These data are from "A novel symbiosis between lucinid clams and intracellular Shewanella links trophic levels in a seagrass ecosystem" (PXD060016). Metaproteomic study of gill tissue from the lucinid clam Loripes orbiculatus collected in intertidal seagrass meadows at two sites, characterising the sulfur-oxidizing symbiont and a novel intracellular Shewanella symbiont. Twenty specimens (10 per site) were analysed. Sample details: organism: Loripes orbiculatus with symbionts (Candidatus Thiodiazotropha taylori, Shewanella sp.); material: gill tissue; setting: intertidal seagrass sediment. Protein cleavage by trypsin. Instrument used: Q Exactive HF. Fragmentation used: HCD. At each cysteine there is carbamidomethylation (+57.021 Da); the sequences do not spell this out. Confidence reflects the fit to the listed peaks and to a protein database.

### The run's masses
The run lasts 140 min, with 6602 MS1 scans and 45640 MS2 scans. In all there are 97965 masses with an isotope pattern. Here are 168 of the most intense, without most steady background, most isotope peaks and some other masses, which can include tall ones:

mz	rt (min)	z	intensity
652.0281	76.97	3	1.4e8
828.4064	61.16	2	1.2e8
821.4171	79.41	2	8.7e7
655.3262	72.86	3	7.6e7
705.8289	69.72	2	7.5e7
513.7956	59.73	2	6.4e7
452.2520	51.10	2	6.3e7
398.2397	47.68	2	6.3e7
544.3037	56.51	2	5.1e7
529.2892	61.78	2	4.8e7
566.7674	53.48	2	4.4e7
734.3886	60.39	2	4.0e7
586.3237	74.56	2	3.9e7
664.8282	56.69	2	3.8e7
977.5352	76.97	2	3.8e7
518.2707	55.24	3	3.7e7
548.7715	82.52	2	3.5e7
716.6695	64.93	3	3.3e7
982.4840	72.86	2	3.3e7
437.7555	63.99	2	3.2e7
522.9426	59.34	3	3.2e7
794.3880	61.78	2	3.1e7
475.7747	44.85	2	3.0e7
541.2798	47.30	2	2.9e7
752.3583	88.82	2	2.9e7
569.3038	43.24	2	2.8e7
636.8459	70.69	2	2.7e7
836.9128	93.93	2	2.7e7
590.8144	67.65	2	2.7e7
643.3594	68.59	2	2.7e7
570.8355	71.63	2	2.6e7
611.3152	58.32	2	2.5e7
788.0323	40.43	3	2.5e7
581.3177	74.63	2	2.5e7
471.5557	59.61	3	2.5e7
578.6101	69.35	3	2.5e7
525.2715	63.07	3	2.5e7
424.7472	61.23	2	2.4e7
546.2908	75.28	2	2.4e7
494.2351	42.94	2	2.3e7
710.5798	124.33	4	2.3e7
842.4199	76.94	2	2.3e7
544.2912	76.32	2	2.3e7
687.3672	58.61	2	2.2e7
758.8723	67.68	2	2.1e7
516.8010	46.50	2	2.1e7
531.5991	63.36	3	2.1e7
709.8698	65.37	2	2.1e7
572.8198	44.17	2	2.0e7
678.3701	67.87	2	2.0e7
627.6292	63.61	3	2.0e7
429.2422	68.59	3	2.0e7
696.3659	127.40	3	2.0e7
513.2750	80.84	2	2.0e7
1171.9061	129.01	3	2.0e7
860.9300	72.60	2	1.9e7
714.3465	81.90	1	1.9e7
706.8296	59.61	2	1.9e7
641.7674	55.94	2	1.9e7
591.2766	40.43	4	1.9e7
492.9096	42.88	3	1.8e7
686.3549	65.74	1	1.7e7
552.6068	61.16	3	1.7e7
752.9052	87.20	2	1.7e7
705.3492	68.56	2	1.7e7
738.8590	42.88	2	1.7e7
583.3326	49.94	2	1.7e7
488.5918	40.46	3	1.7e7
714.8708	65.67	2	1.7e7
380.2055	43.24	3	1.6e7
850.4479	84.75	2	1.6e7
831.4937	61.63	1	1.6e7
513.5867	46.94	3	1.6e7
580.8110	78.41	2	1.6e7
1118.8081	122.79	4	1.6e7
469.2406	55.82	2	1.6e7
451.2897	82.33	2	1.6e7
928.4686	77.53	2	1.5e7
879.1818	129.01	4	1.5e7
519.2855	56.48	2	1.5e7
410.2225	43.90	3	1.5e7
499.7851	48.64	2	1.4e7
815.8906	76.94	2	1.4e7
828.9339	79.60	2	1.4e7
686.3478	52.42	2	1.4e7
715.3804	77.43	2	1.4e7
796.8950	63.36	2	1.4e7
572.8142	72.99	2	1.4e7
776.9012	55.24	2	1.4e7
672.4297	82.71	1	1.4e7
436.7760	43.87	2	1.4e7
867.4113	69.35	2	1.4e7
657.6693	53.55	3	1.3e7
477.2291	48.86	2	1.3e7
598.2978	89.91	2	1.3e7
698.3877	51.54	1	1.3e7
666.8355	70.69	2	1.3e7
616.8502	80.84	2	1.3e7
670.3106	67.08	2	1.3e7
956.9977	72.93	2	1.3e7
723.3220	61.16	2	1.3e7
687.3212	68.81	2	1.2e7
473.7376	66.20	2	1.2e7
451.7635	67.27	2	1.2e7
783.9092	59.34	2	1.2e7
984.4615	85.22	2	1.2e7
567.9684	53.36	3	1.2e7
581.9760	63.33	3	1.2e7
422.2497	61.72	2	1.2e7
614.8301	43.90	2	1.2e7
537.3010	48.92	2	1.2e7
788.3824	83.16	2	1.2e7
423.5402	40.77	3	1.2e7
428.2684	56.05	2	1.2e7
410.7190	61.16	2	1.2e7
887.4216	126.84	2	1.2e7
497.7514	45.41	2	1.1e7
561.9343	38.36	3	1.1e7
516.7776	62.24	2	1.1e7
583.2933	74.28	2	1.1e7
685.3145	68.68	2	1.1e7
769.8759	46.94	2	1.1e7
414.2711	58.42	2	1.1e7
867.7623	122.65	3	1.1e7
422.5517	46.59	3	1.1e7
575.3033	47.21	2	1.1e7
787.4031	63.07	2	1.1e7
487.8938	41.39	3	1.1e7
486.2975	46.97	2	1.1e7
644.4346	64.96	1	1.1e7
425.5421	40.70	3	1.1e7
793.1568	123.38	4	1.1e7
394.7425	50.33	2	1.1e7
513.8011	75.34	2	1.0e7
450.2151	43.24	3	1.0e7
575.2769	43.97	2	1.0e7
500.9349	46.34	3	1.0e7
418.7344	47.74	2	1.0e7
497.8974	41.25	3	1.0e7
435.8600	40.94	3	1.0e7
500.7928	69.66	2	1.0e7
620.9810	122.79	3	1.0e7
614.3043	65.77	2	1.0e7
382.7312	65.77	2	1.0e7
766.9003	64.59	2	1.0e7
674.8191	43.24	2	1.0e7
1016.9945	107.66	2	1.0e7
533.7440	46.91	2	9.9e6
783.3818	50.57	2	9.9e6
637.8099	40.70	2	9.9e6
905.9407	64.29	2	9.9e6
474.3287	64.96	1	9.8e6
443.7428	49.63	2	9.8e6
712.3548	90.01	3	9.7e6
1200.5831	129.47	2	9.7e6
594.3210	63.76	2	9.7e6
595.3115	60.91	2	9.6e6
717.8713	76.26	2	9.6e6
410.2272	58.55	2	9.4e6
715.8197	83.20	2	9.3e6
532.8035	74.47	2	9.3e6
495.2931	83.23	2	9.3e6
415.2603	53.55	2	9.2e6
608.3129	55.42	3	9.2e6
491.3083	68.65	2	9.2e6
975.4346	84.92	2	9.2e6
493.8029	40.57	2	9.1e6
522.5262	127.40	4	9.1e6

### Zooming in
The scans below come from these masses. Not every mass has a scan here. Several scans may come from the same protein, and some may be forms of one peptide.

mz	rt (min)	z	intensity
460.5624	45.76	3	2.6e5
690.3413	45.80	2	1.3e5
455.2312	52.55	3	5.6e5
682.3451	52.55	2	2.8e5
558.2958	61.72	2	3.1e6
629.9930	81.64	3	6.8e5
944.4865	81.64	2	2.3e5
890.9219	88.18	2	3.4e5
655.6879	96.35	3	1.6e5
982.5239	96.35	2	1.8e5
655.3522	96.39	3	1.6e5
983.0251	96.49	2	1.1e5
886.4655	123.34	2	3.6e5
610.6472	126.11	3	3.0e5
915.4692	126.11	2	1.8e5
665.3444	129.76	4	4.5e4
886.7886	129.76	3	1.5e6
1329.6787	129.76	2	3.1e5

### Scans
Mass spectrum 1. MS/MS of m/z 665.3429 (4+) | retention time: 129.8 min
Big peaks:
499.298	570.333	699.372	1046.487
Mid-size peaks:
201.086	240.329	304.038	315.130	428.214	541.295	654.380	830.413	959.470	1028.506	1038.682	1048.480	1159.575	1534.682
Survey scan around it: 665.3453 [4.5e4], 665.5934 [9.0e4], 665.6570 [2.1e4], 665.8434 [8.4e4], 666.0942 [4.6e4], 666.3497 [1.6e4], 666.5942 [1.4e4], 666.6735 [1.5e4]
Proposed peptides:
* AENILLCVSSLEAVLSEMEAPINR | 0.99
Source protein: Alanine--glyoxylate aminotransferase family protein (JAZ07_02645, A0A9E4K9B0, Candidatus Thiodiazotropha)
Peaks accounted for:
- y4, 499.298
- y5, 570.333
- y6, 699.372
- y7, 830.413
- y8, 959.470
- y9, 1046.487
- y10, 1159.575
- b2, 201.086
- b3, 315.130
- b4, 428.214
- b5, 541.295
- b6, 654.380

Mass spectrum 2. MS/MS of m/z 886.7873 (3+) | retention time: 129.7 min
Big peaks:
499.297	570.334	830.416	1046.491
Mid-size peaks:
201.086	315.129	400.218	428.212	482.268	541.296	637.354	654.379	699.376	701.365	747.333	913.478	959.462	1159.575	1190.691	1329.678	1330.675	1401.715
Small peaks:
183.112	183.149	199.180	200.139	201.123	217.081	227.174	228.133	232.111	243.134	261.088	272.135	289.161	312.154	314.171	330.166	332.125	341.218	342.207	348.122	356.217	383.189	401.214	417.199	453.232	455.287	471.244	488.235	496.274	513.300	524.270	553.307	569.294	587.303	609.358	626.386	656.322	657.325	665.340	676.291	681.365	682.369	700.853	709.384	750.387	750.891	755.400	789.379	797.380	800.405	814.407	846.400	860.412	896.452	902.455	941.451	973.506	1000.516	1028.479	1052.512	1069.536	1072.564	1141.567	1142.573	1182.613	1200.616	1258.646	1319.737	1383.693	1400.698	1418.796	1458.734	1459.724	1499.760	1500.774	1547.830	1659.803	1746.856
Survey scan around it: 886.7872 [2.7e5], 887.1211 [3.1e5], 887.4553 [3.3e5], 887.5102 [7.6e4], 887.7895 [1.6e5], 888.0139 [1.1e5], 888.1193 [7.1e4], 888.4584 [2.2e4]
The same neutral mass as scan 1, in a different charge state and at about the same time. Shared peaks include scan 1's b6, y4, y5, y6, y7, y8, y9 and y10.
Proposed peptides:
* AENILLCVSSLEAVLSEMEAPINR | 0.99
Source protein: Alanine--glyoxylate aminotransferase family protein (JAZ07_02645, A0A9E4K9B0, Candidatus Thiodiazotropha)
Peaks accounted for:
- y2, 289.161
- y4, 499.297
- y5, 570.334
- y6, 699.376
- y7, 830.416
- y8, 959.462
- y9, 1046.491
- y10, 1159.575
- y11, 1258.646
- y12++, 665.340
- y13, 1458.734
- b2, 201.086
- b3, 315.129
- b4, 428.212
- b5, 541.296
- b6, 654.379
- b7, 814.407
- b8, 913.478
- b9, 1000.516
- b11, 1200.616
- b12, 1329.678
- b13, 1400.698
- b14, 1499.760
- y2-NH3, 272.135
- y4-NH3, 482.268
- y5-NH3, 553.307
- y6-H2O, 681.365
- y8-H2O, 941.451
- y9-H2O, 1028.479
- y10-H2O, 1141.567
- b5-NH3, 524.270
- b6-NH3, 637.354
- b7-NH3, 797.380
- b8-NH3, 896.452
- b10-H2O, 1069.536
- b11-H2O, 1182.613
- a4, 400.218
- a5, 513.300
- a6, 626.386
- internal-SL-H2O, 183.112
- internal-IL-CO, 199.180
- internal-NI-CO, 200.139
- internal-SL, 201.123
- internal-SE, 217.081
- internal-IL, 227.174
- internal-NI, 228.133
- internal-LE, 243.134
- internal-EM, 261.088
- internal-SLE-H2O, 312.154
- internal-LEA, 314.171
- internal-SLE, 330.166
- internal-MEA, 332.125
- internal-NIL, 341.218
- internal-SEM, 348.122
- internal-SSLE, 417.199
- y10-H2O iso1, 1142.573
- b12 iso1, 1330.675

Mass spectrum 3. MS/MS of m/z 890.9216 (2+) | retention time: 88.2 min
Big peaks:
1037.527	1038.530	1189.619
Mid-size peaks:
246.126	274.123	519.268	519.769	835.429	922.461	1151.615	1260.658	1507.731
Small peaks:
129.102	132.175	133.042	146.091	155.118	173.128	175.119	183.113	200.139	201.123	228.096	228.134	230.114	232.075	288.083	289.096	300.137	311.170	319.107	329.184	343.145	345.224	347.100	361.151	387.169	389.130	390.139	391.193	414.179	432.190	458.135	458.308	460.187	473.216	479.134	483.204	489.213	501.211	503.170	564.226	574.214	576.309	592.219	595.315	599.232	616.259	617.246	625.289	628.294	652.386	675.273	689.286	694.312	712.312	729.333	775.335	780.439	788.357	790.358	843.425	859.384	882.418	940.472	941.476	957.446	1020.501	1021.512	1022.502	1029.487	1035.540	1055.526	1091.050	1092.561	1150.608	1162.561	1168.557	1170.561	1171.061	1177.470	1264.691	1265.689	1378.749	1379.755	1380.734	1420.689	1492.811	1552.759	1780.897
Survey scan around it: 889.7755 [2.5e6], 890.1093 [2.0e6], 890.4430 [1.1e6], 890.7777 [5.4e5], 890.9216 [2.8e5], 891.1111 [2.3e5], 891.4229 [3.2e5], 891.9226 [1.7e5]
Proposed peptides:
* CLSCAPGISPISFSER | 0.99
Source protein: Alanine--glyoxylate aminotransferase family protein (JAZ07_02645, A0A9E4K9B0, Candidatus Thiodiazotropha)
Peaks accounted for:
- y1, 175.119
- y3, 391.193
- y5, 625.289
- y7, 835.429
- y8, 922.461
- y9, 1035.540
- y10, 1092.561
- y11, 1189.619
- y11++, 595.315
- y12, 1260.658
- y13, 1420.689
- y14, 1507.731
- b2, 274.123
- b3, 361.151
- b5, 592.219
- b6, 689.286
- b8, 859.384
- b3-H2O, 343.145
- b4-H2O, 503.170
- b5-H2O, 574.214
- a1, 133.042
- a2, 246.126
- a5, 564.226
- prec-NH3++, 882.418
- internal-SCA, 319.107
- internal-LSCA, 432.190

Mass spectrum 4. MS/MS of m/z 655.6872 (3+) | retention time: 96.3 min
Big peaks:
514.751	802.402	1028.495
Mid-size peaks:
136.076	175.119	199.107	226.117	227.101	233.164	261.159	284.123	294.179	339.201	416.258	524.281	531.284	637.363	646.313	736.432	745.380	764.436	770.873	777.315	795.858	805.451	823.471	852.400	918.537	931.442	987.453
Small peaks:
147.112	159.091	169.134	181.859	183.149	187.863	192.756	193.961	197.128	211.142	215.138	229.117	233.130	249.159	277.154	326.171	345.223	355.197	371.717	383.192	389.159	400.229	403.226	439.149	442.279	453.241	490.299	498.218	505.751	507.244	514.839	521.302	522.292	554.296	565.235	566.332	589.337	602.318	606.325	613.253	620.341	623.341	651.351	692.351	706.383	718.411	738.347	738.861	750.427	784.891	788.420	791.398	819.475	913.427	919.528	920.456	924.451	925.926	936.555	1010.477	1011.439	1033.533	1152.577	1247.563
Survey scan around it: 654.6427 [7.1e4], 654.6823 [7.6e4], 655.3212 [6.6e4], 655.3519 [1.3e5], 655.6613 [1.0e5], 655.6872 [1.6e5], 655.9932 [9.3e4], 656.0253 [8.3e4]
Proposed peptides:
* LPQLNAVSIPEGVDDAAVR as its M+1 isotope | 0.99
Source protein: Alanine--glyoxylate aminotransferase family protein (JAZ07_02645, A0A9E4K9B0, Candidatus Thiodiazotropha)
Peaks accounted for:
- y1, 175.119
- y3, 345.223
- y4, 416.258
- y5, 531.284
- y6, 646.313
- y7, 745.380
- y8, 802.402
- y9, 931.442
- y10, 1028.495
- y10++, 514.751
- b2, 211.142
- b3, 339.201
- b5, 566.332
- b6, 637.363
- b7, 736.432
- b8, 823.471
- b9, 936.555
- y9-H2O, 913.427
- y10-H2O, 1010.477
- y10-H2O++, 505.751
- b6-NH3, 620.341
- b8-H2O, 805.451
- b9-H2O, 918.537
- b9-NH3, 919.528
- a2, 183.149
- internal-PE-CO, 199.107
- internal-PQ, 226.117
- internal-PE, 227.101
- internal-PEG, 284.123
- internal-PEGV, 383.192
- internal-PQLN, 453.241
- internal-PEGVD, 498.218
- internal-PQLNA, 524.281

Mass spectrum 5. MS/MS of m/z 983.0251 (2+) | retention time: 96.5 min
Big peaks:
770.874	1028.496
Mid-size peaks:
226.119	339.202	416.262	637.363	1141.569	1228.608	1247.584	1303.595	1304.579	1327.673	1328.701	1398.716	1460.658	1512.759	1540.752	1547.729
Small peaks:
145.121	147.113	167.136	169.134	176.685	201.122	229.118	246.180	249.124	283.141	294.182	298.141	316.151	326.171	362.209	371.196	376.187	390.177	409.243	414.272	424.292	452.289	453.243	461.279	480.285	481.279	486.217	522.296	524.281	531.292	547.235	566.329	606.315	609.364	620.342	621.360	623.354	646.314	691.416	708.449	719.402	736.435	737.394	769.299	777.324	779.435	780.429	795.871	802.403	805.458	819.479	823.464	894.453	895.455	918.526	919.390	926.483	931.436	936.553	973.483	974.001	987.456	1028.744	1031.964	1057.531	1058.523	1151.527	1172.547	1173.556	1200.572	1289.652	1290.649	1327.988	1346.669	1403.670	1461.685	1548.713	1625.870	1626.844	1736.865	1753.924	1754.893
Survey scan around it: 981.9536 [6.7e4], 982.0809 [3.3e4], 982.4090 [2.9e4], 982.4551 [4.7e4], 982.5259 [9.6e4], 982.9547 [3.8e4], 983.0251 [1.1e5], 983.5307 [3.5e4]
Proposed peptides:
* LPQLNAVSIPEGVDDAAVR as its M+1 isotope | 0.99
Source protein: Alanine--glyoxylate aminotransferase family protein (JAZ07_02645, A0A9E4K9B0, Candidatus Thiodiazotropha)
Peaks accounted for:
- y4, 416.262
- y5, 531.292
- y6, 646.314
- y8, 802.403
- y9, 931.436
- y10, 1028.496
- y11, 1141.569
- y12, 1228.608
- y13, 1327.673
- y14, 1398.716
- y15, 1512.759
- y16, 1625.870
- y17, 1753.924
- b3, 339.202
- b4, 452.289
- b5, 566.329
- b6, 637.363
- b7, 736.435
- b8, 823.464
- b9, 936.553
- y17-NH3, 1736.865
- b6-NH3, 620.342
- b7-NH3, 719.402
- b8-H2O, 805.458
- b9-H2O, 918.526
- a4, 424.292
- prec-NH3++, 974.001
- internal-SI, 201.122
- internal-PQ, 226.119
- internal-PQLN, 453.243
- internal-PQLNA, 524.281
- internal-PQLNAV, 623.354

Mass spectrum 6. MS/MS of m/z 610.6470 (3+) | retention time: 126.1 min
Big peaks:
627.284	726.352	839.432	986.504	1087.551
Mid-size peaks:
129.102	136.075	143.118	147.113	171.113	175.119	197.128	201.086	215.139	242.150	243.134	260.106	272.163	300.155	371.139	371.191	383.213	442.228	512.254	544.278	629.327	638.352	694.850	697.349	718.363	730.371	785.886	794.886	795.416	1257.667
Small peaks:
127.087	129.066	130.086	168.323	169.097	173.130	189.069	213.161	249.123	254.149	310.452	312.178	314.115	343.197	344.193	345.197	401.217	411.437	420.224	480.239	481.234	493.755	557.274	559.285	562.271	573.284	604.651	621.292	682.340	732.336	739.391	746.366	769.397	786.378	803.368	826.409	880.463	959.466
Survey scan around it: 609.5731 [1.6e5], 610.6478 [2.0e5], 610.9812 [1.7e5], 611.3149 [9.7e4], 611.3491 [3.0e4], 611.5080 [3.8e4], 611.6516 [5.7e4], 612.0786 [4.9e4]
Proposed peptides:
* AGLEAMGLTFIVDEAHR | 0.99
Source protein: Alanine--glyoxylate aminotransferase family protein (JAZ07_02645, A0A9E4K9B0, Candidatus Thiodiazotropha)
Peaks accounted for:
- y1, 175.119
- y2, 312.178
- y3, 383.213
- y4, 512.254
- y5, 627.284
- y6, 726.352
- y7, 839.432
- y7++, 420.224
- y8, 986.504
- y8++, 493.755
- y9, 1087.551
- y9++, 544.278
- y11, 1257.667
- y11++, 629.327
- y12++, 694.850
- y13++, 730.371
- y14++, 794.886
- b2, 129.066
- b3, 242.150
- b4, 371.191
- b5, 442.228
- y14-H2O++, 785.886
- y14-NH3++, 786.378
- b9-H2O, 826.409
- a4, 343.197
- prec-H2O+++, 604.651
- internal-GL-CO, 143.118
- internal-GL, 171.113
- internal-MG, 189.069
- internal-LT-H2O, 197.128
- internal-EA, 201.086
- internal-IV, 213.161
- internal-LT, 215.139
- internal-LE, 243.134
- internal-TF, 249.123
- internal-GLT-H2O, 254.149
- internal-AMG, 260.106
- internal-GLT, 272.163
- internal-GLE, 300.155

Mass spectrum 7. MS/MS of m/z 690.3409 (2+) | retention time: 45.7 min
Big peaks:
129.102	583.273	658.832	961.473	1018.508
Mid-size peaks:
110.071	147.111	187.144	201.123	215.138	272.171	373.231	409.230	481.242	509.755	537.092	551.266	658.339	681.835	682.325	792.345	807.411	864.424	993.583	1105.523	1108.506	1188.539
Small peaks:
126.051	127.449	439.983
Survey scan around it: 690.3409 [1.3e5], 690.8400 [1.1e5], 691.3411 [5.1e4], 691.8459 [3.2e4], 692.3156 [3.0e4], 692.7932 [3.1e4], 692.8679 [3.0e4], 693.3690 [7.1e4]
Proposed peptides:
* TLM[Oxidation]GPGPSDVHPR | 0.99
Source protein: Alanine--glyoxylate aminotransferase family protein (JAZ07_02645, A0A9E4K9B0, Candidatus Thiodiazotropha)
Peaks accounted for:
- y2, 272.171
- y3, 409.230
- y7, 807.411
- y8, 864.424
- y9, 961.473
- y9++, 481.242
- y10, 1018.508
- y10++, 509.755
- y11++, 583.273
- b2, 215.138
- b11, 1108.506
- a2, 187.144
- prec-CH4SO++, 658.339
- prec-NH3++, 681.835
- imm(H), 110.071

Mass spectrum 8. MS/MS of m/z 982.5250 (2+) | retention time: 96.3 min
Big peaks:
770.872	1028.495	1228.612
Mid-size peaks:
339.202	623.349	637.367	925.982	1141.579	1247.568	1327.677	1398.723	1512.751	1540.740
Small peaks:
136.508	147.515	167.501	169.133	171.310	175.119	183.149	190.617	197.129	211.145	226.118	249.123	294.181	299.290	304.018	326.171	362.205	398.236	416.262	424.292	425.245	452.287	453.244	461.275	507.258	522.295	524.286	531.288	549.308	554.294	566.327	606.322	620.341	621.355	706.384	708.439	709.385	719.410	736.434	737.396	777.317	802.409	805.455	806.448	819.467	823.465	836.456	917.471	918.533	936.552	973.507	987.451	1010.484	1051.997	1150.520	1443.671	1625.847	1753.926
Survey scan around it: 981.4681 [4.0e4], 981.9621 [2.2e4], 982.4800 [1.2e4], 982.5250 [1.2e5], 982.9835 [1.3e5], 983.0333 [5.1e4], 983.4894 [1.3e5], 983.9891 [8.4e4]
Proposed peptides:
* LPQLNAVSIPEGVDDAAVR | 0.99
Source protein: Alanine--glyoxylate aminotransferase family protein (JAZ07_02645, A0A9E4K9B0, Candidatus Thiodiazotropha)
Peaks accounted for:
- y1, 175.119
- y4, 416.262
- y5, 531.288
- y8, 802.409
- y10, 1028.495
- y11, 1141.579
- y12, 1228.612
- y13, 1327.677
- y14, 1398.723
- y15, 1512.751
- y16, 1625.847
- y17, 1753.926
- y18++, 925.982
- b2, 211.145
- b3, 339.202
- b4, 452.287
- b5, 566.327
- b6, 637.367
- b7, 736.434
- b8, 823.465
- b9, 936.552
- y10-H2O, 1010.484
- y18-NH3++, 917.471
- b5-NH3, 549.308
- b6-NH3, 620.341
- b7-NH3, 719.410
- b8-H2O, 805.455
- b8-NH3, 806.448
- b9-H2O, 918.533
- a2, 183.149
- a4, 424.292
- a7, 708.439
- internal-PQ, 226.118
- internal-PQLN, 453.244
- internal-PQLNA, 524.286
- internal-PQLNAV, 623.349

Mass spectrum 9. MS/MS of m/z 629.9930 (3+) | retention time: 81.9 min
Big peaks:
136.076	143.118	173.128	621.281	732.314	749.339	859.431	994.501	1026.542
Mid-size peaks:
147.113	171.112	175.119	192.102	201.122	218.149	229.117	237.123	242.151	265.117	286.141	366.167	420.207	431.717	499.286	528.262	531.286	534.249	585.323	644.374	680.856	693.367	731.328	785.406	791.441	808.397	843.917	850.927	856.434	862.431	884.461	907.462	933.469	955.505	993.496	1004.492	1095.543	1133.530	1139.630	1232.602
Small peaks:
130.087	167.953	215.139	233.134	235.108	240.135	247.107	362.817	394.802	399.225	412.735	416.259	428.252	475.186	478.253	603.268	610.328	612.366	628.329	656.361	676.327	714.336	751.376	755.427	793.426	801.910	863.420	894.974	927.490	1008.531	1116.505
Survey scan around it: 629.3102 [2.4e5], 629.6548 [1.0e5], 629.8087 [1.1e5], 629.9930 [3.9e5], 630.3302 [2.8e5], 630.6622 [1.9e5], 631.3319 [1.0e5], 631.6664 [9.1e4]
Proposed peptides:
* AVDLEKVEAALQSNSDAK | 0.99
Source protein: Alanine--glyoxylate aminotransferase family protein (JAZ07_02645, A0A9E4K9B0, Candidatus Thiodiazotropha)
Peaks accounted for:
- y1, 147.113
- y2, 218.149
- y4, 420.207
- y5, 534.249
- y6, 621.281
- y7, 749.339
- y8, 862.431
- y8++, 431.717
- y9, 933.469
- y10, 1004.492
- y11, 1133.530
- y12, 1232.602
- y13++, 680.856
- y15++, 801.910
- y16++, 859.431
- b2, 171.112
- b3, 286.141
- b4, 399.225
- b5, 528.262
- b6, 656.361
- b7, 755.427
- b8, 884.461
- b9, 955.505
- b9++, 478.253
- b10, 1026.542
- b11, 1139.630
- y1-NH3, 130.087
- y2-NH3, 201.122
- y6-H2O, 603.268
- y7-H2O, 731.328
- y7-NH3, 732.314
- y7-H2O++, 366.167
- y11-NH3, 1116.505
- y16-NH3++, 850.927
- b10-H2O, 1008.531
- a2, 143.118
- internal-DL, 229.117
- internal-LQ, 242.151
- internal-KVEA, 428.252

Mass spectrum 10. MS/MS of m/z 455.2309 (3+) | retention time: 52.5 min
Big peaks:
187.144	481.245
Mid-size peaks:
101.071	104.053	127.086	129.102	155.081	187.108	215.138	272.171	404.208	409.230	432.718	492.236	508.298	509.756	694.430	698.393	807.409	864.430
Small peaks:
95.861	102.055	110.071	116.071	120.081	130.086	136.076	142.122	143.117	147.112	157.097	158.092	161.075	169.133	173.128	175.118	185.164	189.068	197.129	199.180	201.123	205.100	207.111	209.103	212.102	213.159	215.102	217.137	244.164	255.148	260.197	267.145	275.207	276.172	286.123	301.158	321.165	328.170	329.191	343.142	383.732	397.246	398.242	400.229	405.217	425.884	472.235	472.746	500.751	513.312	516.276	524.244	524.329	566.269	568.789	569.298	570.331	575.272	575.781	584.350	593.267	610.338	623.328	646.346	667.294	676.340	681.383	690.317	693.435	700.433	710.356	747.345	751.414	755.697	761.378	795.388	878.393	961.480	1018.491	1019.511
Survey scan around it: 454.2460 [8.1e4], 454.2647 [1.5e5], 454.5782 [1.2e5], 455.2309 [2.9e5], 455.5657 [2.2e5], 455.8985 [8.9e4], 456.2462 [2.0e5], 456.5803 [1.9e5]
Compared with scan 7, the neutral mass is about 16.00 Da lighter. Shared peaks include scan 7's b2, y2, y3, y7, y8, y9, y9++ and y10++. Shifted by that mass, divided by the ion's charge: that scan's y11++ to 575.272.
Proposed peptides:
* TLMGPGPSDVHPR | 0.99
Source protein: Alanine--glyoxylate aminotransferase family protein (JAZ07_02645, A0A9E4K9B0, Candidatus Thiodiazotropha)
Peaks accounted for:
- y1, 175.118
- y2, 272.171
- y3, 409.230
- y4, 508.298
- y5, 623.328
- y6, 710.356
- y7, 807.409
- y7++, 404.208
- y8, 864.430
- y8++, 432.718
- y9, 961.480
- y9++, 481.245
- y10++, 509.756
- y11++, 575.272
- b2, 215.138
- y1-NH3, 158.092
- y2-NH3, 255.148
- y9-H2O++, 472.235
- y10-H2O++, 500.751
- y11-H2O++, 566.269
- b2-H2O, 197.129
- b3-H2O, 328.170
- a2, 187.144
- internal-GP-CO, 127.086
- internal-GP, 155.081
- internal-MG-CO, 161.075
- internal-DV-CO, 187.108
- internal-MG, 189.068
- internal-GPG, 212.102
- internal-DV, 215.102
- internal-MGP, 286.123
- internal-MGPG, 343.142
- imm(M), 104.053
- imm(H), 110.071

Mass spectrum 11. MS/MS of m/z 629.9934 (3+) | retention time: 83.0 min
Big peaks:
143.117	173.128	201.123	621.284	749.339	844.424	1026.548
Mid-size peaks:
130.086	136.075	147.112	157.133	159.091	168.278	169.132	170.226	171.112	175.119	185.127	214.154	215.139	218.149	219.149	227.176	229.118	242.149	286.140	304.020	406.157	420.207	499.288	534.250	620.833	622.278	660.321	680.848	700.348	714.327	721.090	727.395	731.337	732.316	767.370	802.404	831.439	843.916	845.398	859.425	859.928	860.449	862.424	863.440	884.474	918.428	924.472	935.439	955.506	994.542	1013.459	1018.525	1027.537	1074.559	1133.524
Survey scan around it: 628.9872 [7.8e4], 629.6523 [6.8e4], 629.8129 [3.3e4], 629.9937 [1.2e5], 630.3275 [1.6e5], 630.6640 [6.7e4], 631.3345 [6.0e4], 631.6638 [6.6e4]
Same precursor as scan 9. Recurring here: scan 9's y2, y4, y5, y6, y7, y8, y13++ and y16++.
Proposed peptides:
* AVDLEKVEAALQSNSDAK | 0.99
Source protein: Alanine--glyoxylate aminotransferase family protein (JAZ07_02645, A0A9E4K9B0, Candidatus Thiodiazotropha)
Peaks accounted for:
- y1, 147.112
- y2, 218.149
- y4, 420.207
- y5, 534.250
- y6, 621.284
- y7, 749.339
- y8, 862.424
- y13++, 680.848
- y16++, 859.425
- b2, 171.112
- b3, 286.140
- b8, 884.474
- b9, 955.506
- b10, 1026.548
- y1-NH3, 130.086
- y2-NH3, 201.123
- y7-H2O, 731.337
- y7-NH3, 732.316
- y8-NH3, 845.398
- a2, 143.117
- internal-AL-CO, 157.133
- internal-AL, 185.127
- internal-LQ-CO, 214.154
- internal-DL, 229.118
- internal-LQ, 242.149
- y16++ iso1, 859.928

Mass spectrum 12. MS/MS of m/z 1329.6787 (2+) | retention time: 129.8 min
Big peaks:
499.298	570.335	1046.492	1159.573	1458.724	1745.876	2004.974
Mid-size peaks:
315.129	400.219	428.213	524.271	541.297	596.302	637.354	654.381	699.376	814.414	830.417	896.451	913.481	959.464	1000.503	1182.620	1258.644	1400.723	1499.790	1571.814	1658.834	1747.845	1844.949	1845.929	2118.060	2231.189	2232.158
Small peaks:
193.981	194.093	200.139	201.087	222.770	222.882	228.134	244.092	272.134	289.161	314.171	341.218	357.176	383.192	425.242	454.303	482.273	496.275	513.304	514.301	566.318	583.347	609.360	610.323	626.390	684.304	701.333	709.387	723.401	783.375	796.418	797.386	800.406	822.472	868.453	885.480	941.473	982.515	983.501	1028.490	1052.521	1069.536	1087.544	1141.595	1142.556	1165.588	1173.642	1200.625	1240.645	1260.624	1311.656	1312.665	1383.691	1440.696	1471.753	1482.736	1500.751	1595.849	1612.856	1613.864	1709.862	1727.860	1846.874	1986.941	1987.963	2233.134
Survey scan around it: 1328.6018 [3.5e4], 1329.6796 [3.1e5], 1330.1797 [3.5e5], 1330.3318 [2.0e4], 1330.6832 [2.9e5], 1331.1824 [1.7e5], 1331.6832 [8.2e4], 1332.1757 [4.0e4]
Same neutral mass as scan 1, at another charge and at about the same time. The peaks in common include scan 1's b6, y4, y5, y6, y7, y8, y9 and y10.
Proposed peptides:
* AENILLCVSSLEAVLSEMEAPINR | 0.99
Source protein: Alanine--glyoxylate aminotransferase family protein (JAZ07_02645, A0A9E4K9B0, Candidatus Thiodiazotropha)
Peaks accounted for:
- y2, 289.161
- y4, 499.298
- y5, 570.335
- y6, 699.376
- y7, 830.417
- y8, 959.464
- y9, 1046.492
- y10, 1159.573
- y11, 1258.644
- y13, 1458.724
- y14, 1571.814
- y15, 1658.834
- y16, 1745.876
- y17, 1844.949
- y18, 2004.974
- y19, 2118.060
- b2, 201.087
- b3, 315.129
- b4, 428.213
- b5, 541.297
- b6, 654.381
- b7, 814.414
- b8, 913.481
- b9, 1000.503
- b10, 1087.544
- b11, 1200.625
- b13, 1400.723
- b14, 1499.790
- b15, 1612.856
- y2-NH3, 272.134
- y4-NH3, 482.273
- y9-H2O, 1028.490
- y10-NH3, 1142.556
- y11-H2O, 1240.645
- y13-H2O, 1440.696
- y16-H2O, 1727.860
- y18-H2O, 1986.941
- y18-NH3, 1987.963
- b5-NH3, 524.271
- b6-NH3, 637.354
- b7-NH3, 797.386
- b8-NH3, 896.451
- b9-H2O, 982.515
- b10-H2O, 1069.536
- b11-H2O, 1182.620
- b12-H2O, 1311.656
- b13-NH3, 1383.691
- b14-NH3, 1482.736
- b15-NH3, 1595.849
- a4, 400.219
- a5, 513.304
- a6, 626.390
- a8, 885.480
- internal-NI-CO, 200.139
- internal-NI, 228.134
- internal-EN, 244.092
- internal-LEA, 314.171
- internal-NIL, 341.218
- internal-ENI, 357.176
- internal-NILL, 454.303
- b15 iso1, 1613.864

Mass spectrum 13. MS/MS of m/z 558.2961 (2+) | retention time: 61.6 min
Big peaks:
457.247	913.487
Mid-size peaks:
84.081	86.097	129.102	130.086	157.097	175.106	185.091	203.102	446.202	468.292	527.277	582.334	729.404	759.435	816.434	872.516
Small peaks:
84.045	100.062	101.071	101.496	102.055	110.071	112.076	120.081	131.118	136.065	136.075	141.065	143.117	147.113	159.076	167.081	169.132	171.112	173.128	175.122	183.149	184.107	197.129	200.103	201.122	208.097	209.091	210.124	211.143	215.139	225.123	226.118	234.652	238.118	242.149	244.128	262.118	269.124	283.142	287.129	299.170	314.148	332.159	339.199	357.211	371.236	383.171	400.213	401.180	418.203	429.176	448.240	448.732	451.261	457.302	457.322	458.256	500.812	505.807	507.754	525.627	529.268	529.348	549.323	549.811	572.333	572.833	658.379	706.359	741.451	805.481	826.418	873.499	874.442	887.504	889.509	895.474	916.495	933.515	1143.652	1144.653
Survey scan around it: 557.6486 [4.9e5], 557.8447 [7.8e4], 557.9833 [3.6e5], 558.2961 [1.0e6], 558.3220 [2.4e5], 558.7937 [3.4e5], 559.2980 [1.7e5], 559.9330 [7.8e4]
Proposed peptides:
* TTPSFNPPVR | 0.99
Source protein: Alanine--glyoxylate aminotransferase family protein (JAZ07_02645, A0A9E4K9B0, Candidatus Thiodiazotropha)
Peaks accounted for:
- y3, 371.236
- y4, 468.292
- y5, 582.334
- y6, 729.404
- y7, 816.434
- y8, 913.487
- y8++, 457.247
- b2, 203.102
- y4-NH3, 451.261
- y8-H2O, 895.474
- y8-H2O++, 448.240
- y8-NH3++, 448.732
- b2-H2O, 185.091
- a2, 175.106
- internal-PV-CO, 169.132
- internal-PV, 197.129
- internal-FN, 262.118
- internal-PSF-H2O, 314.148
- internal-PSF, 332.159
- internal-PSFN, 446.202
- imm(F), 120.081

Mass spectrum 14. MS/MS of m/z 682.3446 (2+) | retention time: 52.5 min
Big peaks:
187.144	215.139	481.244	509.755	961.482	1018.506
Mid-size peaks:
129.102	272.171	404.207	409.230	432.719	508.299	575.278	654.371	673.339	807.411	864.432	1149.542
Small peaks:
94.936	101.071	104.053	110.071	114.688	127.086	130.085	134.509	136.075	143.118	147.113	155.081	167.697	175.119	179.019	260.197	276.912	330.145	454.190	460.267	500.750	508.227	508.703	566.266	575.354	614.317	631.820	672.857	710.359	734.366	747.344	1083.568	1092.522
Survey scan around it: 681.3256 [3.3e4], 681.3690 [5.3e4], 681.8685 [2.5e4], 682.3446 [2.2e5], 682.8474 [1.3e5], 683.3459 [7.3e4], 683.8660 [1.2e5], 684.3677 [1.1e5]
The same neutral mass as scan 10, at another charge and at about the same time. Shared peaks include that scan's y7, y7++, y8, y8++, y9, y9++, y10++ and y11++.
Proposed peptides:
* TLMGPGPSDVHPR | 0.99
Source protein: Alanine--glyoxylate aminotransferase family protein (JAZ07_02645, A0A9E4K9B0, Candidatus Thiodiazotropha)
Peaks accounted for:
- y1, 175.119
- y2, 272.171
- y3, 409.230
- y4, 508.299
- y6, 710.359
- y7, 807.411
- y7++, 404.207
- y8, 864.432
- y8++, 432.719
- y9, 961.482
- y9++, 481.244
- y10, 1018.506
- y10++, 509.755
- y11, 1149.542
- y11++, 575.278
- y12++, 631.820
- b2, 215.139
- b11, 1092.522
- y10-H2O++, 500.750
- y11-H2O++, 566.266
- a2, 187.144
- prec-H2O++, 673.339
- internal-GP-CO, 127.086
- internal-GP, 155.081
- internal-PGPSD, 454.190
- imm(M), 104.053
- imm(H), 110.071

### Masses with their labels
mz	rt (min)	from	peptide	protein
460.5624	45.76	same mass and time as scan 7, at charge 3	TLM[Oxidation]GPGPSDVHPR	Alanine--glyoxylate aminotransferase family protein (A0A9E4K9B0)
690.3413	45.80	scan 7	TLM[Oxidation]GPGPSDVHPR	Alanine--glyoxylate aminotransferase family protein (A0A9E4K9B0)
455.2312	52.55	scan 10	TLMGPGPSDVHPR	Alanine--glyoxylate aminotransferase family protein (A0A9E4K9B0)
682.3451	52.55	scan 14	TLMGPGPSDVHPR	Alanine--glyoxylate aminotransferase family protein (A0A9E4K9B0)
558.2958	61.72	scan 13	TTPSFNPPVR	Alanine--glyoxylate aminotransferase family protein (A0A9E4K9B0)
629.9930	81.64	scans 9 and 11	AVDLEKVEAALQSNSDAK	Alanine--glyoxylate aminotransferase family protein (A0A9E4K9B0)
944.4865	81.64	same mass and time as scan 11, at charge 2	AVDLEKVEAALQSNSDAK	Alanine--glyoxylate aminotransferase family protein (A0A9E4K9B0)
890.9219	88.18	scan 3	CLSCAPGISPISFSER	Alanine--glyoxylate aminotransferase family protein (A0A9E4K9B0)
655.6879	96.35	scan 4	LPQLNAVSIPEGVDDAAVR as its M+1 isotope	Alanine--glyoxylate aminotransferase family protein (A0A9E4K9B0)
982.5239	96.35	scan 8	LPQLNAVSIPEGVDDAAVR	Alanine--glyoxylate aminotransferase family protein (A0A9E4K9B0)
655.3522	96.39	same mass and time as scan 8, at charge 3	LPQLNAVSIPEGVDDAAVR	Alanine--glyoxylate aminotransferase family protein (A0A9E4K9B0)
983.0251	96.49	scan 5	LPQLNAVSIPEGVDDAAVR as its M+1 isotope	Alanine--glyoxylate aminotransferase family protein (A0A9E4K9B0)
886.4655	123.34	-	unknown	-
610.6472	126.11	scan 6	AGLEAMGLTFIVDEAHR	Alanine--glyoxylate aminotransferase family protein (A0A9E4K9B0)
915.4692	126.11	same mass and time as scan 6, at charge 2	AGLEAMGLTFIVDEAHR	Alanine--glyoxylate aminotransferase family protein (A0A9E4K9B0)
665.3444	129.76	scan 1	AENILLCVSSLEAVLSEMEAPINR	Alanine--glyoxylate aminotransferase family protein (A0A9E4K9B0)
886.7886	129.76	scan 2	AENILLCVSSLEAVLSEMEAPINR	Alanine--glyoxylate aminotransferase family protein (A0A9E4K9B0)
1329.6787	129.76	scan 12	AENILLCVSSLEAVLSEMEAPINR	Alanine--glyoxylate aminotransferase family protein (A0A9E4K9B0)

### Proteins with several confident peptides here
- Scans 1, 2, 3, 4, 5, 6, 7, 8, 9, 10, 11, 12, 13 and 14: 7 peptides of Alanine--glyoxylate aminotransferase family protein (JAZ07_02645, A0A9E4K9B0, Candidatus Thiodiazotropha). These scans cover residues 2-24, 121-138, 199-214, 288-323 and 357-380 of its 395 residues.